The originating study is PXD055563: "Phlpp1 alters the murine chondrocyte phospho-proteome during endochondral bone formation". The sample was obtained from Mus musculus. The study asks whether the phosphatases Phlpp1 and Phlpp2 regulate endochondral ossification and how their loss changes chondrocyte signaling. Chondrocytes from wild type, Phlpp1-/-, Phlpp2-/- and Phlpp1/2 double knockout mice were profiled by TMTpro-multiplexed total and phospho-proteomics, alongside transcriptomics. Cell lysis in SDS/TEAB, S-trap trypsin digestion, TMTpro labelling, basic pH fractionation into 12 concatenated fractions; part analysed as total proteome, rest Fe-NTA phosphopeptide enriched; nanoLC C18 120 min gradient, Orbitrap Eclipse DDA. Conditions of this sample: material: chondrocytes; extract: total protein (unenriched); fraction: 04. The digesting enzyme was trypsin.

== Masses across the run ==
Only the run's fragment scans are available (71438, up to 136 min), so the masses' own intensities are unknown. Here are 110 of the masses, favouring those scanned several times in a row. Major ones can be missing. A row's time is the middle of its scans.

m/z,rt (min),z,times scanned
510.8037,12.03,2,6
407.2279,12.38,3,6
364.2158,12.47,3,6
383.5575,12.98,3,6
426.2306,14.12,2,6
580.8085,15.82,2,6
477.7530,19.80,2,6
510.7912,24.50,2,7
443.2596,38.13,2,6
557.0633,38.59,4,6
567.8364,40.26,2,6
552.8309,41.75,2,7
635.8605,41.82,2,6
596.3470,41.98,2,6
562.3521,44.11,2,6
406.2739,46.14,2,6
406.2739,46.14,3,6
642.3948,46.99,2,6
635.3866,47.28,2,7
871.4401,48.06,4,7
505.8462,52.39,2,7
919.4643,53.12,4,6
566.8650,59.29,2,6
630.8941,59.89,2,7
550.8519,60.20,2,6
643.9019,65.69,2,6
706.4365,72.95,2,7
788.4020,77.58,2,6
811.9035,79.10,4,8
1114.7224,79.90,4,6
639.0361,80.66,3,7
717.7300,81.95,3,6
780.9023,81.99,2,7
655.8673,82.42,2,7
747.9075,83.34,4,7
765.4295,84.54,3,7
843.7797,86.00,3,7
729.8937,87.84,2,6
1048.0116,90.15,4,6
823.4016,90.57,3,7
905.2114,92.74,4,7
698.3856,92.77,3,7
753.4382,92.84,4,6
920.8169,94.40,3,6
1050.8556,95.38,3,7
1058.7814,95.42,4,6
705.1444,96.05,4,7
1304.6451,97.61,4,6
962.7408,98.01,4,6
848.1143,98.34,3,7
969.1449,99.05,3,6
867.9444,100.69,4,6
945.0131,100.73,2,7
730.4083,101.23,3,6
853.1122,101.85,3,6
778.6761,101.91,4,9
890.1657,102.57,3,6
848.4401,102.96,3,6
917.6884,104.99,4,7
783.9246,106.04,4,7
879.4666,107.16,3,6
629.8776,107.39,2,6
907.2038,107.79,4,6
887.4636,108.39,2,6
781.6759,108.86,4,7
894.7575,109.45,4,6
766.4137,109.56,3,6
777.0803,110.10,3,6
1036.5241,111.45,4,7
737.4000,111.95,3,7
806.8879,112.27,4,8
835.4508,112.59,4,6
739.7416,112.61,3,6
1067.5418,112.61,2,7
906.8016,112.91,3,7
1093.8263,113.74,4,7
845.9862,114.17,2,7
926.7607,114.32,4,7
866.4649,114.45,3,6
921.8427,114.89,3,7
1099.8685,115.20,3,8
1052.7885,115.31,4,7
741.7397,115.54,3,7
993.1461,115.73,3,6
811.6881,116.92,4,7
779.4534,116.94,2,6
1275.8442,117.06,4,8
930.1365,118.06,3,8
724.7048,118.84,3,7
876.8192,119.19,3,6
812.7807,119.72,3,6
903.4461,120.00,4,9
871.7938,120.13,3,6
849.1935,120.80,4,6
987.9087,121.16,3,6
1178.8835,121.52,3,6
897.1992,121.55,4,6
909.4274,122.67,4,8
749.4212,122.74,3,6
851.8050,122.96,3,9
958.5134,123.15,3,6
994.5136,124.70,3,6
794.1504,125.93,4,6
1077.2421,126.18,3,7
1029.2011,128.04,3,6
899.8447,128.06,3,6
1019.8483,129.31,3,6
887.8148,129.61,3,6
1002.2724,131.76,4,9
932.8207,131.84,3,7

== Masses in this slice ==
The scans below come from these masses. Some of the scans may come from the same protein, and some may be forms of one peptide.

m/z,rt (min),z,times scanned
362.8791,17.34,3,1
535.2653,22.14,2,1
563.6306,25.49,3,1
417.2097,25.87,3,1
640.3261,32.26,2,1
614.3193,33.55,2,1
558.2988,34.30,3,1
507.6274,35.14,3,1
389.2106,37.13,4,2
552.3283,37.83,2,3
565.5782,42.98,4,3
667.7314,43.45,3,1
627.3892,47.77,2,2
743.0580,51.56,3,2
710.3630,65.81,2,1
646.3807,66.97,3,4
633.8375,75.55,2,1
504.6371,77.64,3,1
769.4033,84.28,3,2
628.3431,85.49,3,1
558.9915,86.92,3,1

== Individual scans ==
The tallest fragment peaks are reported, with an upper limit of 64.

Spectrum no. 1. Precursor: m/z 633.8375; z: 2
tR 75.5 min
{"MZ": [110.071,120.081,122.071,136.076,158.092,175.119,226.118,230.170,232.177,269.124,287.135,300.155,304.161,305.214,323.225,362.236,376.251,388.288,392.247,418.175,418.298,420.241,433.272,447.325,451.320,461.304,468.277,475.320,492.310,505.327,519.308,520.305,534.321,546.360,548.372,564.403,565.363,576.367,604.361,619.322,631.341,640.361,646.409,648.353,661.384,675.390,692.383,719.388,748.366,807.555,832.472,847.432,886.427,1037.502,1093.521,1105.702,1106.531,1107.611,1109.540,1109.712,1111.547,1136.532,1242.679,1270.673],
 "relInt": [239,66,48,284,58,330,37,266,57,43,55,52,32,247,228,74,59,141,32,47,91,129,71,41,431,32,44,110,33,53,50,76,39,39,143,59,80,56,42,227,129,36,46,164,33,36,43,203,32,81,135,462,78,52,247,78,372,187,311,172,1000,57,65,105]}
Best candidate: [+304.2071]-DVEALMER - 99%
Peak labels: y7 at 847.432, y1 at 175.119, tag ion at 305.214, y5 at 619.322, b4 at 719.388, b3 at 648.353, b5 at 832.472, b1 at 420.241, y1-17 at 158.092, y2-17 at 287.135, int(VEA) at 300.155, b2 at 519.308, y3-17 at 418.175, a1 at 392.247, y2 at 304.161, y6 at 748.366

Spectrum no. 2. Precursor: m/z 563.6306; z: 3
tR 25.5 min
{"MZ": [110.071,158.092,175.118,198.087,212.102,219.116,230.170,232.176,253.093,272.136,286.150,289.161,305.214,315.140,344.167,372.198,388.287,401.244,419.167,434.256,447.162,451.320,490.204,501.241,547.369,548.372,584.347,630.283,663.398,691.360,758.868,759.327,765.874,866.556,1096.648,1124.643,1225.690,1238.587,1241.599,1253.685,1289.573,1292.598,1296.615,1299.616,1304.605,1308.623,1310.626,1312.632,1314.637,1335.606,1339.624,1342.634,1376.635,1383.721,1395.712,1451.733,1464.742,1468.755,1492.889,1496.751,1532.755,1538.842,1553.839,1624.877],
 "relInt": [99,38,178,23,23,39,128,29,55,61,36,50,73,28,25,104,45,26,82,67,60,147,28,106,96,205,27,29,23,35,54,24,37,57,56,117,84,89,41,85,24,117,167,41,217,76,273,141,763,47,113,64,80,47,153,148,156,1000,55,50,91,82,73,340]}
Best candidate: [+304.2071]-EK[+304.2071]EEEM[+15.9949]NR - 90%
Peak labels: y1 at 175.118, b4 at 1124.643, y4-64 at 501.241, y3-64 at 372.198, y7-17 at 1238.587, b5 at 1253.685, a5 at 1225.690, y3-17 at 419.167, tag ion at 305.214, b1 at 434.256, y2-17 at 272.136, b2 at 866.556, a4 at 1096.648, y2 at 289.161, b7-18 at 1496.751, y1-17 at 158.092, y5-64 at 630.283, y6-64 at 759.327

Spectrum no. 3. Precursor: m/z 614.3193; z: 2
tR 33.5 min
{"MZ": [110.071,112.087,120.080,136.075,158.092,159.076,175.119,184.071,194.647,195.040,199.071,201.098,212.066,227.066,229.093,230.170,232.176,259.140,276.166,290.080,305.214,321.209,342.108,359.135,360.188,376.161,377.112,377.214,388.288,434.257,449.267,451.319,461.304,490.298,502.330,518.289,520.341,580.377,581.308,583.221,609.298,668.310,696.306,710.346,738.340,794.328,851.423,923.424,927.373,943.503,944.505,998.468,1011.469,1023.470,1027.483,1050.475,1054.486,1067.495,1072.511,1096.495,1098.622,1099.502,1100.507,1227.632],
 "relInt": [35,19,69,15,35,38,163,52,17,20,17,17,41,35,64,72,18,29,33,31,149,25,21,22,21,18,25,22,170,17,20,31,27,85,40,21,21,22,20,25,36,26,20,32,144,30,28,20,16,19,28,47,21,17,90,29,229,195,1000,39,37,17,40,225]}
Best candidate: [+304.2071]-GSC[+57.0215]EITTR - 99%
Peak labels: precursor at 1227.632, y1 at 175.119, tag ion at 305.214, b4 at 738.340, y4 at 490.298, b3 at 609.298, y1-17 at 158.092, y2 at 276.166, a4 at 710.346, y2-17 at 259.140, b5 at 851.423, y3 at 377.214, y3-17 at 360.188, b2 at 449.267, a3 at 581.308, immonium R-17 at 112.087

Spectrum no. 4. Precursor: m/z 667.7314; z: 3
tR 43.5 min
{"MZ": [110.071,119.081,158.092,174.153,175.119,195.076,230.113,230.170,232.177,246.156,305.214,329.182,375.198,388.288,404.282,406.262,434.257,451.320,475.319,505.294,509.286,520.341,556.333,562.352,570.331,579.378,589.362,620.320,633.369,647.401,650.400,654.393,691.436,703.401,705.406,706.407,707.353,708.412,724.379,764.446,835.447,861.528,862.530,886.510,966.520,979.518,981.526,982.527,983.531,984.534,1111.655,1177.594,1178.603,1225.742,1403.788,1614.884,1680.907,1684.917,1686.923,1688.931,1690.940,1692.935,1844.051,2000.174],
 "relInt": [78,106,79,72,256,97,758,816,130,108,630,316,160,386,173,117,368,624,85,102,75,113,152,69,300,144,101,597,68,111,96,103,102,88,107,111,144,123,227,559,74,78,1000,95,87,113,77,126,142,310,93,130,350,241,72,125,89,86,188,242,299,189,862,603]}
Best candidate: [+304.2071]-EADSK[+304.2071]PVSQK[+304.2071] - 99%
Peak labels: y5 at 862.530, tag ion at 305.214, y1 at 451.320, b3 at 620.320, b1 at 434.257, b5(2+) at 570.331, b4 at 707.353, y2 at 579.378, a1 at 406.262, int(ADSK[+304.2071]) at 706.407, b2 at 505.294, y7(2+) at 691.436, b8-17(2+) at 703.401, y2-17 at 562.352

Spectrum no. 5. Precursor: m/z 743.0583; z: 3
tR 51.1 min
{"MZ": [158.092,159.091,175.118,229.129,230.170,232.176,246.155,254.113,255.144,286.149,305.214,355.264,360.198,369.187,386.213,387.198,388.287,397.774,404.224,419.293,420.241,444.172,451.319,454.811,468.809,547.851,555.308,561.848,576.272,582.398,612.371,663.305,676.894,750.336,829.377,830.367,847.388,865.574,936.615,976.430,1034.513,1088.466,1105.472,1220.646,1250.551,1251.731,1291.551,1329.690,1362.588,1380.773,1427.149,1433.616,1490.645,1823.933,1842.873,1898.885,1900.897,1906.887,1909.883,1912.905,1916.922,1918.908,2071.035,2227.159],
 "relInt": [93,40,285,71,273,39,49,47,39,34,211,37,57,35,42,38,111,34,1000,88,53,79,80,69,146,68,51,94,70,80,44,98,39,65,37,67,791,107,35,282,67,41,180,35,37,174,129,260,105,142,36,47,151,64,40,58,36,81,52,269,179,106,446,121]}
Best candidate: [+304.2071]-K[+304.2071]GAAWEEPSSGN[+0.9840]GTAR - 99%
Peak labels: y4 at 404.224, y9 at 847.388, y1 at 175.118, y10 at 976.430, tag ion at 305.214, y11 at 1105.472, b6 at 1251.731, y15 at 1490.645, b4(2+) at 468.809, b7 at 1380.773, y12 at 1291.551, precursor at 2227.159, b3 at 865.574, y13 at 1362.588, y7 at 663.305, b5(2+) at 561.848, y1-17 at 158.092, int(PSSGN[+0.9840]) at 444.172, y2-17 at 229.129, y6 at 576.272, y9-17 at 830.367, y8 at 750.336, b12 at 1823.933, y2 at 246.155, y14 at 1433.616, y4-18 at 386.213, immonium W at 159.091, y4-17 at 387.198, y9-18 at 829.377, b4 at 936.615, b2(2+) at 397.774

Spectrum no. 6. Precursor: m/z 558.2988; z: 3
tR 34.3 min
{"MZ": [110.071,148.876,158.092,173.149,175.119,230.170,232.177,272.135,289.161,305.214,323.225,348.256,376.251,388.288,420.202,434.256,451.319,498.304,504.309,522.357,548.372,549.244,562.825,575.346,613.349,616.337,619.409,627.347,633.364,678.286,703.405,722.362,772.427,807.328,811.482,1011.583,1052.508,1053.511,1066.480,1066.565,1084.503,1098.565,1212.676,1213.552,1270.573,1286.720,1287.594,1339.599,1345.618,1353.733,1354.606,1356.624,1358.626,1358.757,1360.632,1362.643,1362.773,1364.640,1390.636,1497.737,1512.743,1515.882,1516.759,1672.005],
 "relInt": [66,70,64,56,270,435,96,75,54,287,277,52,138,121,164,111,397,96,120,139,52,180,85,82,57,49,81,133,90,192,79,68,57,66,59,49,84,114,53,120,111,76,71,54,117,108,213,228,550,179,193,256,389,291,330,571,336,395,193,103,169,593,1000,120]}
Against scan 2, the neutral mass is about 16.00 Da lighter. Shared peaks include scan 2's b1, y1 and y2.
Best candidate: [+304.2071]-EK[+304.2071]EEEMNR - 90%
Peak labels: tag ion at 305.214, y1 at 175.119, y5 at 678.286, y4 at 549.244, y3 at 420.202, b5(2+) at 627.347, b1 at 434.256, b3(2+) at 498.304, b4(2+) at 562.825, y2-17 at 272.135, y6 at 807.328, y1-17 at 158.092, y2 at 289.161

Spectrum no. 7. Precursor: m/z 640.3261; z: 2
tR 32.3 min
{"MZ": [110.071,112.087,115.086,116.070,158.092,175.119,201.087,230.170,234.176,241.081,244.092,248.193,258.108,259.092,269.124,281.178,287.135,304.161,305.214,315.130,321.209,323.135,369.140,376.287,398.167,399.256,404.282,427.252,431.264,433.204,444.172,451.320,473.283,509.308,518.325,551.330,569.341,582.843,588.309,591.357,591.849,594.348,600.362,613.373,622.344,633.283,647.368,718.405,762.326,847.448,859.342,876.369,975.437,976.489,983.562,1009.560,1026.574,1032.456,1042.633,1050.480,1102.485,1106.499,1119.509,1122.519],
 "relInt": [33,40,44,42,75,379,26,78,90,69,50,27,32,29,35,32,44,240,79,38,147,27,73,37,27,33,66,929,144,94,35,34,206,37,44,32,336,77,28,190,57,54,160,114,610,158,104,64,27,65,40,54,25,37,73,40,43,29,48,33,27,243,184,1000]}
Best candidate: [+304.2071]-VNEAEEER - 99%
Peak labels: y1 at 175.119, y2 at 304.161, y5 at 633.283, b3 at 647.368, y3 at 433.204, tag ion at 305.214, y1-17 at 158.092, b1 at 404.282, b5 at 847.448, b4 at 718.405, y7 at 876.369, y2-17 at 287.135, b2 at 518.325, y7-17 at 859.342, immonium R-17 at 112.087, int(NEA) at 315.130, b6 at 976.489, a1 at 376.287, int(NEAE) at 444.172, y6 at 762.326

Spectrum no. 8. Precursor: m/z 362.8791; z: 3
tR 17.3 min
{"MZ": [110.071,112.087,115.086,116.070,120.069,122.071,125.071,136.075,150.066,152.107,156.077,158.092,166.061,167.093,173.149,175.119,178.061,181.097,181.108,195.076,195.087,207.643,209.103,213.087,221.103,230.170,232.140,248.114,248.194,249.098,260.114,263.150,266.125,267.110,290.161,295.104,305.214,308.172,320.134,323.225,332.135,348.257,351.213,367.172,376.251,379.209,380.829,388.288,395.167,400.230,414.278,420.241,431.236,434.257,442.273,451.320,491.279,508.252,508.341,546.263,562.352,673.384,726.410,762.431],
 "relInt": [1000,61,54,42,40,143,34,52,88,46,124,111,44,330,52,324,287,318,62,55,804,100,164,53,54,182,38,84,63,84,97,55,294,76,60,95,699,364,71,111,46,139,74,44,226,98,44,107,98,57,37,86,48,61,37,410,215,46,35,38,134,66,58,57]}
Best candidate: LGHAEQK[+304.2071] - 95%
Peak labels: immonium H at 110.071, tag ion at 305.214, y1 at 451.320, b3 at 308.172, int(GHA) at 266.125, y2-17 at 562.352, b4 at 379.209, int(GHAE) at 395.167, a4 at 351.213, b3-18 at 290.161, y4-17 at 762.431, b5 at 508.252

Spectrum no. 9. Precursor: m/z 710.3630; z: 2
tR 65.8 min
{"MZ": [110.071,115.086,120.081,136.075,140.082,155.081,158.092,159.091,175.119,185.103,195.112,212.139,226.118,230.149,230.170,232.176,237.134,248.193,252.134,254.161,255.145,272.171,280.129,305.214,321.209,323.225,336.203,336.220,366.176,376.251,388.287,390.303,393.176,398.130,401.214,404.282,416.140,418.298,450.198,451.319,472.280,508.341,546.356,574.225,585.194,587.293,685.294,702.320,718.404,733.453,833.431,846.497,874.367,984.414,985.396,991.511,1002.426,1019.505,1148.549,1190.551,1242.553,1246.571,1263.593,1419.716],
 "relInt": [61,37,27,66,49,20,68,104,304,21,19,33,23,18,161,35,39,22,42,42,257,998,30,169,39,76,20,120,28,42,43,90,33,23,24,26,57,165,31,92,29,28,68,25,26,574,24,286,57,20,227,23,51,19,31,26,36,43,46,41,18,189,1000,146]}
Best candidate: [+304.2071]-IQGDDWEPR - 99%
Peak labels: y2 at 272.171, y4 at 587.293, y1 at 175.119, y5 at 702.320, y2-17 at 255.145, b5 at 833.431, tag ion at 305.214, b1 at 418.298, precursor at 1419.716, immonium W at 159.091, a1 at 390.303, b2 at 546.356, y1-17 at 158.092, b4 at 718.404, int(QGDD) at 416.140, y7 at 874.367, b7 at 1148.549, b6 at 1019.505, y2-18 at 254.161, y8 at 1002.426, y8-17 at 985.396, a6 at 991.511, y3 at 401.214, y5-17 at 685.294, y8-18 at 984.414

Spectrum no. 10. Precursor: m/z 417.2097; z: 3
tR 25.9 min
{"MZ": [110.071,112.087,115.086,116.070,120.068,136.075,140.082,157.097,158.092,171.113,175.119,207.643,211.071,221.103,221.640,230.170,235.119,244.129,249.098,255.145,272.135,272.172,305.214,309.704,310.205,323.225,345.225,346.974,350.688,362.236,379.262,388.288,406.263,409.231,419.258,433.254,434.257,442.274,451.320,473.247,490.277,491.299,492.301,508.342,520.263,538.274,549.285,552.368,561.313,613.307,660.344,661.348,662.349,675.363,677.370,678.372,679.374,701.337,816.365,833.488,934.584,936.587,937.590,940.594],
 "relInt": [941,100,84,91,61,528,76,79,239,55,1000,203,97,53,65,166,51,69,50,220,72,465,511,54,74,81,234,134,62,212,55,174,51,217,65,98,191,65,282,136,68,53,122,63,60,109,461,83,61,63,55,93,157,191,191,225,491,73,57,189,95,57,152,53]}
Best candidate: [+304.2071]-EDYEHPR - 99%
Peak labels: y1 at 175.119, immonium H at 110.071, immonium Y at 136.075, tag ion at 305.214, y2 at 272.172, b2 at 549.285, y1-17 at 158.092, y2-17 at 255.145, y3 at 409.231, b1 at 434.257, y4 at 538.274, immonium R-17 at 112.087, y5 at 701.337, y4-18 at 520.263, y6 at 816.365, a1 at 406.263, int(HP) at 235.119

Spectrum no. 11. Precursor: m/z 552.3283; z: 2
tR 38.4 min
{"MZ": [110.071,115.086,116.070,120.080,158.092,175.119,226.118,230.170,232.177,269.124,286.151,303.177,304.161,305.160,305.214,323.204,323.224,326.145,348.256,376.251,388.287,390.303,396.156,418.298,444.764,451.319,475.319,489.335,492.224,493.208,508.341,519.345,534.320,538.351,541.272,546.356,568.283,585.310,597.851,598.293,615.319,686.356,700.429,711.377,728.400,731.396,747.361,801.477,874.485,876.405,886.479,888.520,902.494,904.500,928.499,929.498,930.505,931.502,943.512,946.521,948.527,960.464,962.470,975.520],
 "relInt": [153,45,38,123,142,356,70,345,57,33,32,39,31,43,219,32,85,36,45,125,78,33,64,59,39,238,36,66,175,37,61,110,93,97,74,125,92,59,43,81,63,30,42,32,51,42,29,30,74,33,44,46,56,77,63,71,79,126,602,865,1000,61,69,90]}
Best candidate: [+304.2071]-ALGPGTQR - 80%; alternatively something unlisted - 20%
Peak labels: y1 at 175.119, tag ion at 305.214, y1-17 at 158.092, b1 at 376.251, b3 at 546.356, y6-17 at 598.293, y5-17 at 541.272, b2 at 489.335, y6 at 615.319, y7 at 728.400, a1 at 348.256, b5 at 700.429, y2 at 303.177, y2-17 at 286.151, y7-17 at 711.377, b6 at 801.477

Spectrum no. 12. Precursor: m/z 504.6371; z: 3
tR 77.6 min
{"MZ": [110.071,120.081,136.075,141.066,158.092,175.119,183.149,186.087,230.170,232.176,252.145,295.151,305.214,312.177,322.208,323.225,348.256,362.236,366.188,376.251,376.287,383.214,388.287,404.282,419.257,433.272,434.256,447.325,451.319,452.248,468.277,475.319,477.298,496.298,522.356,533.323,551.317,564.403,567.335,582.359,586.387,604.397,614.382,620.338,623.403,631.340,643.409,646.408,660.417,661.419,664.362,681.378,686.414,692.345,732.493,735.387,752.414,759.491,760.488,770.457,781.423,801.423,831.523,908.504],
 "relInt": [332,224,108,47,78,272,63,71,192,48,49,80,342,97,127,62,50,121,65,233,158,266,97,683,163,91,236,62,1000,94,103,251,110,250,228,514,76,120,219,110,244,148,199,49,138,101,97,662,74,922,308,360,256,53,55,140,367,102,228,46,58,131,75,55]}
Best candidate: [+304.2071]-VVTGVANALAHR - 99%
Peak labels: b4 at 661.419, b1 at 404.282, y7 at 752.414, y6 at 681.378, tag ion at 305.214, immonium H at 110.071, y1 at 175.119, y3 at 383.214, y4 at 496.298, b3-18 at 586.387, b5 at 760.488, y5 at 567.335, a1 at 376.287, b3 at 604.397, y7-17 at 735.387, y2 at 312.177, b4-18 at 643.409, y2-17 at 295.151, y1-17 at 158.092, b6 at 831.523, int(AN) at 186.087, y3-17 at 366.188, y9 at 908.504, a5 at 732.493

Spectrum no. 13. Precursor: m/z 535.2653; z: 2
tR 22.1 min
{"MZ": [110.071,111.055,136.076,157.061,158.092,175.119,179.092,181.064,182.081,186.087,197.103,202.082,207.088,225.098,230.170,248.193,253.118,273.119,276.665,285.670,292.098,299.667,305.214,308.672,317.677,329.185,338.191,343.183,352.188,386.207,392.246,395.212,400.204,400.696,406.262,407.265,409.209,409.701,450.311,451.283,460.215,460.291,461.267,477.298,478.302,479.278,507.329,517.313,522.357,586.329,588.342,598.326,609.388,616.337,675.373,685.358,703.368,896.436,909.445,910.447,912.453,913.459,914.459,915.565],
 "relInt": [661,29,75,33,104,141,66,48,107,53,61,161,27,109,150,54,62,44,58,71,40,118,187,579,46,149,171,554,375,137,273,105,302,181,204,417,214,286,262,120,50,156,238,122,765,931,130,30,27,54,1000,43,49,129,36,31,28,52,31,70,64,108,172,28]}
Best candidate: unidentified

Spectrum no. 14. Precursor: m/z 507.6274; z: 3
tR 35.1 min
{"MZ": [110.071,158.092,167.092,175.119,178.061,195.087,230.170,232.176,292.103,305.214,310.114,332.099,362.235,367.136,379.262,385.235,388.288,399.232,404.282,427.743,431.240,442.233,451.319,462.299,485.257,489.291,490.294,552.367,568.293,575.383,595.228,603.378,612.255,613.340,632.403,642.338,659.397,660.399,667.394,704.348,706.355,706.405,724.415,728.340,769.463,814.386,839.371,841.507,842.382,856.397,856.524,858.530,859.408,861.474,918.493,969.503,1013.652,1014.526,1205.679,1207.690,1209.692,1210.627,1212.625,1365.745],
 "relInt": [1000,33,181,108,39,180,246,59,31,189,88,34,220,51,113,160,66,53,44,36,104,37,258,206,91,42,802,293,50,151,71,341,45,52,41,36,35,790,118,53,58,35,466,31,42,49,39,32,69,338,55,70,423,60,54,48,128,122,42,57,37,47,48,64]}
Best candidate: [+304.2071]-GQLGHGDTK[+304.2071] - 99%
Peak labels: immonium H at 110.071, b2 at 490.294, b4 at 660.399, y4 at 724.415, b3 at 603.378, y2 at 552.367, y1 at 451.319, b1 at 362.235, a2 at 462.299, tag ion at 305.214, int(GH-28) at 167.092, int(GH) at 195.087, a3 at 575.383, y3 at 667.394, y5(2+) at 431.240, b7(2+) at 485.257, int(HGD) at 310.114, y5 at 861.474, y6 at 918.493, b5(2+) at 399.232, int(GHGD) at 367.136, b7 at 969.503, a4 at 632.403, b6(2+) at 427.743, y4-18 at 706.405

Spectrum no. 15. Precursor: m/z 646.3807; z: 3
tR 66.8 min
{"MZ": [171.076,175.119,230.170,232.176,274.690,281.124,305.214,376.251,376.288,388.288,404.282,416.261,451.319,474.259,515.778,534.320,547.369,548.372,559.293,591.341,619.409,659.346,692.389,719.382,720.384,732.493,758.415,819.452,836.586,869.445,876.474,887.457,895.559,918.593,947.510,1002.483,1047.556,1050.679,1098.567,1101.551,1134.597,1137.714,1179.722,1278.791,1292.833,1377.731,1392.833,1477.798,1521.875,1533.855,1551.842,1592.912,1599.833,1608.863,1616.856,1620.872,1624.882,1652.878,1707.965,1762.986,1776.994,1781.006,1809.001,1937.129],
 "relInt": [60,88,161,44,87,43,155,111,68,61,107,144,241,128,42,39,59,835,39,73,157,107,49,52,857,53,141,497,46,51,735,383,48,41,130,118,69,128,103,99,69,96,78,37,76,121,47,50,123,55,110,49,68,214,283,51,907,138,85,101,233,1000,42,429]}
Best candidate: [+304.2071]-VK[+304.2071]VDEVGGEALGR - 99%
Peak labels: precursor at 1937.129, y9 at 887.457, tag ion at 305.214, y4 at 416.261, y8 at 758.415, b4 at 1050.679, b9 at 1521.875, y10 at 1002.483, y7 at 659.346, b1 at 404.282, y11 at 1101.551, y1 at 175.119, b5 at 1179.722, a1 at 376.288, y12 at 1533.855, y9-18 at 869.445, b10 at 1592.912, b8 at 1392.833, b2 at 836.586, b6 at 1278.791

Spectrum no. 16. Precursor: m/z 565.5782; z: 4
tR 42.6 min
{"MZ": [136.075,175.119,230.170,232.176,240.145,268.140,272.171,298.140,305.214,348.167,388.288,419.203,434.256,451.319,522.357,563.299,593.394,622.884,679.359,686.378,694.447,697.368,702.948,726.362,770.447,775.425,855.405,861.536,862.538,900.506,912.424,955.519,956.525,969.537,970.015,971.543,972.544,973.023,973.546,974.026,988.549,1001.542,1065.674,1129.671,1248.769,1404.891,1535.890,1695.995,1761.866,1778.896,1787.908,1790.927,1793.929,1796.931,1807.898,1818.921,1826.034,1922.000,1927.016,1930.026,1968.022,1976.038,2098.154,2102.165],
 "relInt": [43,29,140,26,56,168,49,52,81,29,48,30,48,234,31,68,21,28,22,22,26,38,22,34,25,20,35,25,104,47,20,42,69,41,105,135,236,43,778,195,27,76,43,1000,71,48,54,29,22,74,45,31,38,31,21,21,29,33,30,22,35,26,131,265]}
Best candidate: [+304.2071]-EEYEGPNK[+304.2071]K[+304.2071]PR - 90%
Peak labels: tag ion at 305.214, b2 at 563.299, y2 at 272.171, y7 at 1404.891, b1 at 434.256, immonium Y at 136.075, b4 at 855.405, b3 at 726.362, y10 at 1826.034, y1 at 175.119, y7(2+) at 702.948, b5 at 912.424

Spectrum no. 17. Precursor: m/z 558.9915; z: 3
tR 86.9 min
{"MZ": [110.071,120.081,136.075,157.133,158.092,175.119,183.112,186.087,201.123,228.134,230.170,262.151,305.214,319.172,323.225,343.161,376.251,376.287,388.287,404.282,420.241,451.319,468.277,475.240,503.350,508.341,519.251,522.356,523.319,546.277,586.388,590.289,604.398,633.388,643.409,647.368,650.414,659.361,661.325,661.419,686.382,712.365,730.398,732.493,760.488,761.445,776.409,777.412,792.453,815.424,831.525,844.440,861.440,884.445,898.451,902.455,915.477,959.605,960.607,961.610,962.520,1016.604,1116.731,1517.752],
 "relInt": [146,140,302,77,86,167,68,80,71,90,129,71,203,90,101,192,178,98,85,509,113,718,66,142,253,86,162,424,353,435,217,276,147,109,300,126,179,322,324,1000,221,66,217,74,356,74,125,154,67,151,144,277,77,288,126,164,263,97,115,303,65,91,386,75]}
Compared with scan 12, this peptide measures about 163.06 Da heavier. Recurring here: that scan's b1, b3, b4, b5 and b6. Shifted by that mass: that scan's y2 to 475.240 (y3 here), y3 to 546.277 (y4 here), y4 to 659.361 (y5 here), y5 to 730.398 (y6 here), y6 to 844.440 (y7 here).
Best candidate: [+304.2071]-VVTGVANALAHRY - 99%
Peak labels: b4 at 661.419, b1 at 404.282, y4 at 546.277, b5 at 760.488, y5 at 659.361, immonium Y at 136.075, b4-18 at 643.409, y7 at 844.440, y8 at 915.477, b2 at 503.350, y6 at 730.398, b3-18 at 586.388, tag ion at 305.214, b3 at 604.398, immonium H at 110.071, b6 at 831.525, y3 at 475.240, y8-17 at 898.451, a1 at 376.287, b8 at 1016.604, int(GVA) at 228.134, int(AN-28) at 158.092, int(AN) at 186.087, a5 at 732.493, int(VT) at 201.123, int(VT-18) at 183.112

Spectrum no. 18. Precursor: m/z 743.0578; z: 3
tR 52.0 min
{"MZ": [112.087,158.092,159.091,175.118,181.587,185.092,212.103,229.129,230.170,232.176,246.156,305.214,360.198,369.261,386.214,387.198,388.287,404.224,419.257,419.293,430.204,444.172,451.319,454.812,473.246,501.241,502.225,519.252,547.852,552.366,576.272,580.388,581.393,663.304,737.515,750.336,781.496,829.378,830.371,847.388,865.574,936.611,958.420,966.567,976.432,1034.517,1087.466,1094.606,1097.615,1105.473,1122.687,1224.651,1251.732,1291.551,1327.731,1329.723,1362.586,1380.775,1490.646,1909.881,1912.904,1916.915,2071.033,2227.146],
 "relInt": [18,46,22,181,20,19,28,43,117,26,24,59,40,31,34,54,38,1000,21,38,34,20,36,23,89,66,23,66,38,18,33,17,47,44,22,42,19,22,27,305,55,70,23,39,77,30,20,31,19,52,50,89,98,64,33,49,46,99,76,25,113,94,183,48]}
The same precursor as scan 5. Recurring here: that scan's y7, y8, y9, y10, y11, y12, y13 and y15.
Best candidate: [+304.2071]-K[+304.2071]GAAWEEPSSGN[+0.9840]GTAR - 99%
Peak labels: y4 at 404.224, y9 at 847.388, y1 at 175.118, b7 at 1380.775, b6 at 1251.732, y10 at 976.432, y15 at 1490.646, b4 at 936.611, y5-18 at 501.241, y5 at 519.252, y12 at 1291.551, tag ion at 305.214, b3 at 865.574, y4-17 at 387.198, y11 at 1105.473, b5 at 1122.687, precursor at 2227.146, y13 at 1362.586, y1-17 at 158.092, y7 at 663.304, y2-17 at 229.129, y8 at 750.336, y4-18 at 386.214, y6 at 576.272, b1(2+) at 369.261, y2 at 246.156, y5-17 at 502.225, y10-18 at 958.420, b1 at 737.515, immonium W at 159.091, y9-18 at 829.378, int(PSSGN[+0.9840]) at 444.172, y11-18 at 1087.466, int(PS) at 185.092, immonium R-17 at 112.087

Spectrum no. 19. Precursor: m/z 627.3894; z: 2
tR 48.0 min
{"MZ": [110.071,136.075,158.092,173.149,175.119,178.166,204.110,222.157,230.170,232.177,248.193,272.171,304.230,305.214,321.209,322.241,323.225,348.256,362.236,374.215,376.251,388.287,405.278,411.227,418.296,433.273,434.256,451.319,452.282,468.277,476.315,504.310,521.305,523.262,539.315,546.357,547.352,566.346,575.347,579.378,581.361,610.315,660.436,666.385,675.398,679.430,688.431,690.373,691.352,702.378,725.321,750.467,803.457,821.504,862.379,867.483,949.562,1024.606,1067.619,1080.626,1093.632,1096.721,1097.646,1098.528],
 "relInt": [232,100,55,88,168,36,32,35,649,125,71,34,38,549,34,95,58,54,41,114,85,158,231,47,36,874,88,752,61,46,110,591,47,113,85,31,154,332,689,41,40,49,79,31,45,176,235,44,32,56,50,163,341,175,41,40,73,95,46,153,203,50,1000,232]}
Best candidate: no confident match

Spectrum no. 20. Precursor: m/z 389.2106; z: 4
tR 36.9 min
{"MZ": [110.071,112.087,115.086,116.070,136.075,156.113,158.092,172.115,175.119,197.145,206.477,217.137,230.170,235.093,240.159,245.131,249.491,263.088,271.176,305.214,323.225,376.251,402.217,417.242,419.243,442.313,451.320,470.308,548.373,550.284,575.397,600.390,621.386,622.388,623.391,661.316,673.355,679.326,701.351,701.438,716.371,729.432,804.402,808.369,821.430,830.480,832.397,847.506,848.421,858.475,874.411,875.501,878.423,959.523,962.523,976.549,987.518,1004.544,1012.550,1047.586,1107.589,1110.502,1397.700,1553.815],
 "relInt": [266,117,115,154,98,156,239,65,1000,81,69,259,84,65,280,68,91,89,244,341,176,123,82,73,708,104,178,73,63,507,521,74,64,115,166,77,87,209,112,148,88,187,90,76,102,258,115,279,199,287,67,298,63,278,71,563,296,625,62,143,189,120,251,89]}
Best candidate: [+304.2071]-RREEEMMIR - 99%
Peak labels: y1 at 175.119, y3 at 419.243, b5 at 1004.544, a5 at 976.549, y4 at 550.284, tag ion at 305.214, b4 at 875.501, b5-17 at 987.518, b4-17 at 858.475, a4 at 847.506, int(MI-28) at 217.137, y2-17 at 271.176, y1-17 at 158.092, y5 at 679.326, b3-17 at 729.432, immonium R-17 at 112.087, b3(3+) at 249.491, int(MM) at 263.088, precursor at 1553.815, y3-17 at 402.217, y5-18 at 661.316, y6 at 808.369, b2-17 at 600.390, b2(3+) at 206.477, int(MI) at 245.131, int(MM-28) at 235.093

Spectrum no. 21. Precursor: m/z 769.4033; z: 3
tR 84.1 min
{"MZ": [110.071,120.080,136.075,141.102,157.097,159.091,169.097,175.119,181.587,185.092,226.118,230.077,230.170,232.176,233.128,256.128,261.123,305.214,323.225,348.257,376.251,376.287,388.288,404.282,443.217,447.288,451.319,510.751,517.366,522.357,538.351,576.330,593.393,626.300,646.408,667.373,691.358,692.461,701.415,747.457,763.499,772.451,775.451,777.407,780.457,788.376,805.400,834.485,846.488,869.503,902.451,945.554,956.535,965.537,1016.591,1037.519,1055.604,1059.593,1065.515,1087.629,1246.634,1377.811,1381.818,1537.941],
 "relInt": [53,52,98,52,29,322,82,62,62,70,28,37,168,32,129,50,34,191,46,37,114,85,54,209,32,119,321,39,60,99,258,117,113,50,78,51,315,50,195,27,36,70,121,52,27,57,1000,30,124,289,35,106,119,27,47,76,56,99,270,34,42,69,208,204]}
Best candidate: [+304.2071]-AAEDNPYWVSPAYSK[+304.2071] - 99%
Peak labels: b5 at 805.400, immonium W at 159.091, y1 at 451.319, b4 at 691.358, y5 at 869.503, b7 at 1065.515, y2 at 538.351, y3 at 701.415, tag ion at 305.214, int(PY-28) at 233.128, b2 at 447.288, y6 at 956.535, b3 at 576.330, b1 at 376.251, immonium Y at 136.075, int(PA) at 169.097, a7 at 1037.519, int(SP) at 185.092, y4 at 772.451, b5-17 at 788.376, y7 at 1055.604, a5 at 777.407, int(PA-28) at 141.102, int(SPA) at 256.128, a1 at 348.257, int(DN) at 230.077, b6 at 902.451, int(PY) at 261.123, int(SP-28) at 157.097
Probably co-isolated: [+304.2071]-VLEEAVAAK[+304.2071] (2+), giving b2 at 517.366, y2 at 522.357, y3 at 593.393, b3 at 646.408, y4 at 692.461, y5 at 763.499, b4 at 775.451, b5 at 846.488, b6 at 945.554, b7 at 1016.591, b8 at 1087.629

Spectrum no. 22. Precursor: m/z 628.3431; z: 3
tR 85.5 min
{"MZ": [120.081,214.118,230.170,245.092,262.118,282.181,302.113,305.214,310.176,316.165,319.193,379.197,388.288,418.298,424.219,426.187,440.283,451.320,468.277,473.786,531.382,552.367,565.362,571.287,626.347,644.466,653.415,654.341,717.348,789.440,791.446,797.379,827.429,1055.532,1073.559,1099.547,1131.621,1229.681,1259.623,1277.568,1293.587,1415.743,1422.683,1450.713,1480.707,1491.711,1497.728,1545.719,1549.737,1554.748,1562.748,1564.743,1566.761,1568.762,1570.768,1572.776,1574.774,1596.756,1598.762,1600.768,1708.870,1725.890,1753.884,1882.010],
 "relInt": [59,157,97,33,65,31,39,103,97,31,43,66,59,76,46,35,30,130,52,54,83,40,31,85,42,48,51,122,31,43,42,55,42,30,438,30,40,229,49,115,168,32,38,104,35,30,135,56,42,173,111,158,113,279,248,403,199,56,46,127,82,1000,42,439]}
Best candidate: no peptide assigned

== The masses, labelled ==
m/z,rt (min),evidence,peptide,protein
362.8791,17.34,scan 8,LGHAEQK[+304.2071],Rcc2
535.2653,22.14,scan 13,unknown,-
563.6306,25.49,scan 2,[+304.2071]-EK[+304.2071]EEEM[+15.9949]NR,Wdr70
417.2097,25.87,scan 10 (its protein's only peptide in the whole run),[+304.2071]-EDYEHPR,Auts2 (rests on one peptide)
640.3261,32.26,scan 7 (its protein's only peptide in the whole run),[+304.2071]-VNEAEEER,Sh3bp5l (rests on one peptide)
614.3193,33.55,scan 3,[+304.2071]-GSC[+57.0215]EITTR,Rhbdf2
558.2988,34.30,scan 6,[+304.2071]-EK[+304.2071]EEEMNR,Wdr70
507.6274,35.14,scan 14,[+304.2071]-GQLGHGDTK[+304.2071],Rcc2
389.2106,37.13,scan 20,[+304.2071]-RREEEMMIR,Sfpq
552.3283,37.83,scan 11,[+304.2071]-ALGPGTQR (uncertain),"Rhbdf2, if the peptide is right"
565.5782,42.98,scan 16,[+304.2071]-EEYEGPNK[+304.2071]K[+304.2071]PR,Sfpq
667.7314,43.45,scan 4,[+304.2071]-EADSK[+304.2071]PVSQK[+304.2071],Bag3
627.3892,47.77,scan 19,unknown,-
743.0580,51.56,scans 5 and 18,[+304.2071]-K[+304.2071]GAAWEEPSSGN[+0.9840]GTAR,Rcc2
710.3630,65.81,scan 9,[+304.2071]-IQGDDWEPR,Bag3
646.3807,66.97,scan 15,[+304.2071]-VK[+304.2071]VDEVGGEALGR,"Hemoglobin fetal subunit beta (P02081) of Bos taurus (or a close relative), a contaminant"
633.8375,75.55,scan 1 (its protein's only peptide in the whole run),[+304.2071]-DVEALMER,Sesn2 (rests on one peptide)
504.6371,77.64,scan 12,[+304.2071]-VVTGVANALAHR,"Hemoglobin fetal subunit beta (P02081) of Bos taurus (or a close relative), a contaminant"
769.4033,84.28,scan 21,[+304.2071]-AAEDNPYWVSPAYSK[+304.2071],Wdr70
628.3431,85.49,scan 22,unknown,-
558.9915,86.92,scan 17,[+304.2071]-VVTGVANALAHRY,"Hemoglobin fetal subunit beta (P02081) of Bos taurus (or a close relative), a contaminant"

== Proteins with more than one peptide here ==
- Scans 2, 6 and 21: 2 peptides of WD repeat-containing protein 70 (Wdr70, Q3TWF6). These scans cover residues 62-69 and 615-629 of its 657 residues.
- Scans 4 and 9: 2 peptides of BAG family molecular chaperone regulator 3 (Bag3, Q9JLV1). These scans cover residues 256-264 and 350-359 of its 577 residues.
- Scans 5, 8, 14 and 18: 3 peptides of Protein RCC2 (Rcc2, Q8BK67). These scans cover residues 5-20, 178-186 and 360-366 of its 520 residues.
- Scans 12, 15 and 17: 3 peptides of Hemoglobin fetal subunit beta (P02081, Bos taurus), a common contaminant. These scans cover residues 17-29 and 132-144 of its 145 residues.
- Scans 16 and 20: 2 peptides of Splicing factor, proline- and glutamine-rich (Sfpq, Q8VIJ6). These scans cover residues 565-573 and 688-698 of its 699 residues.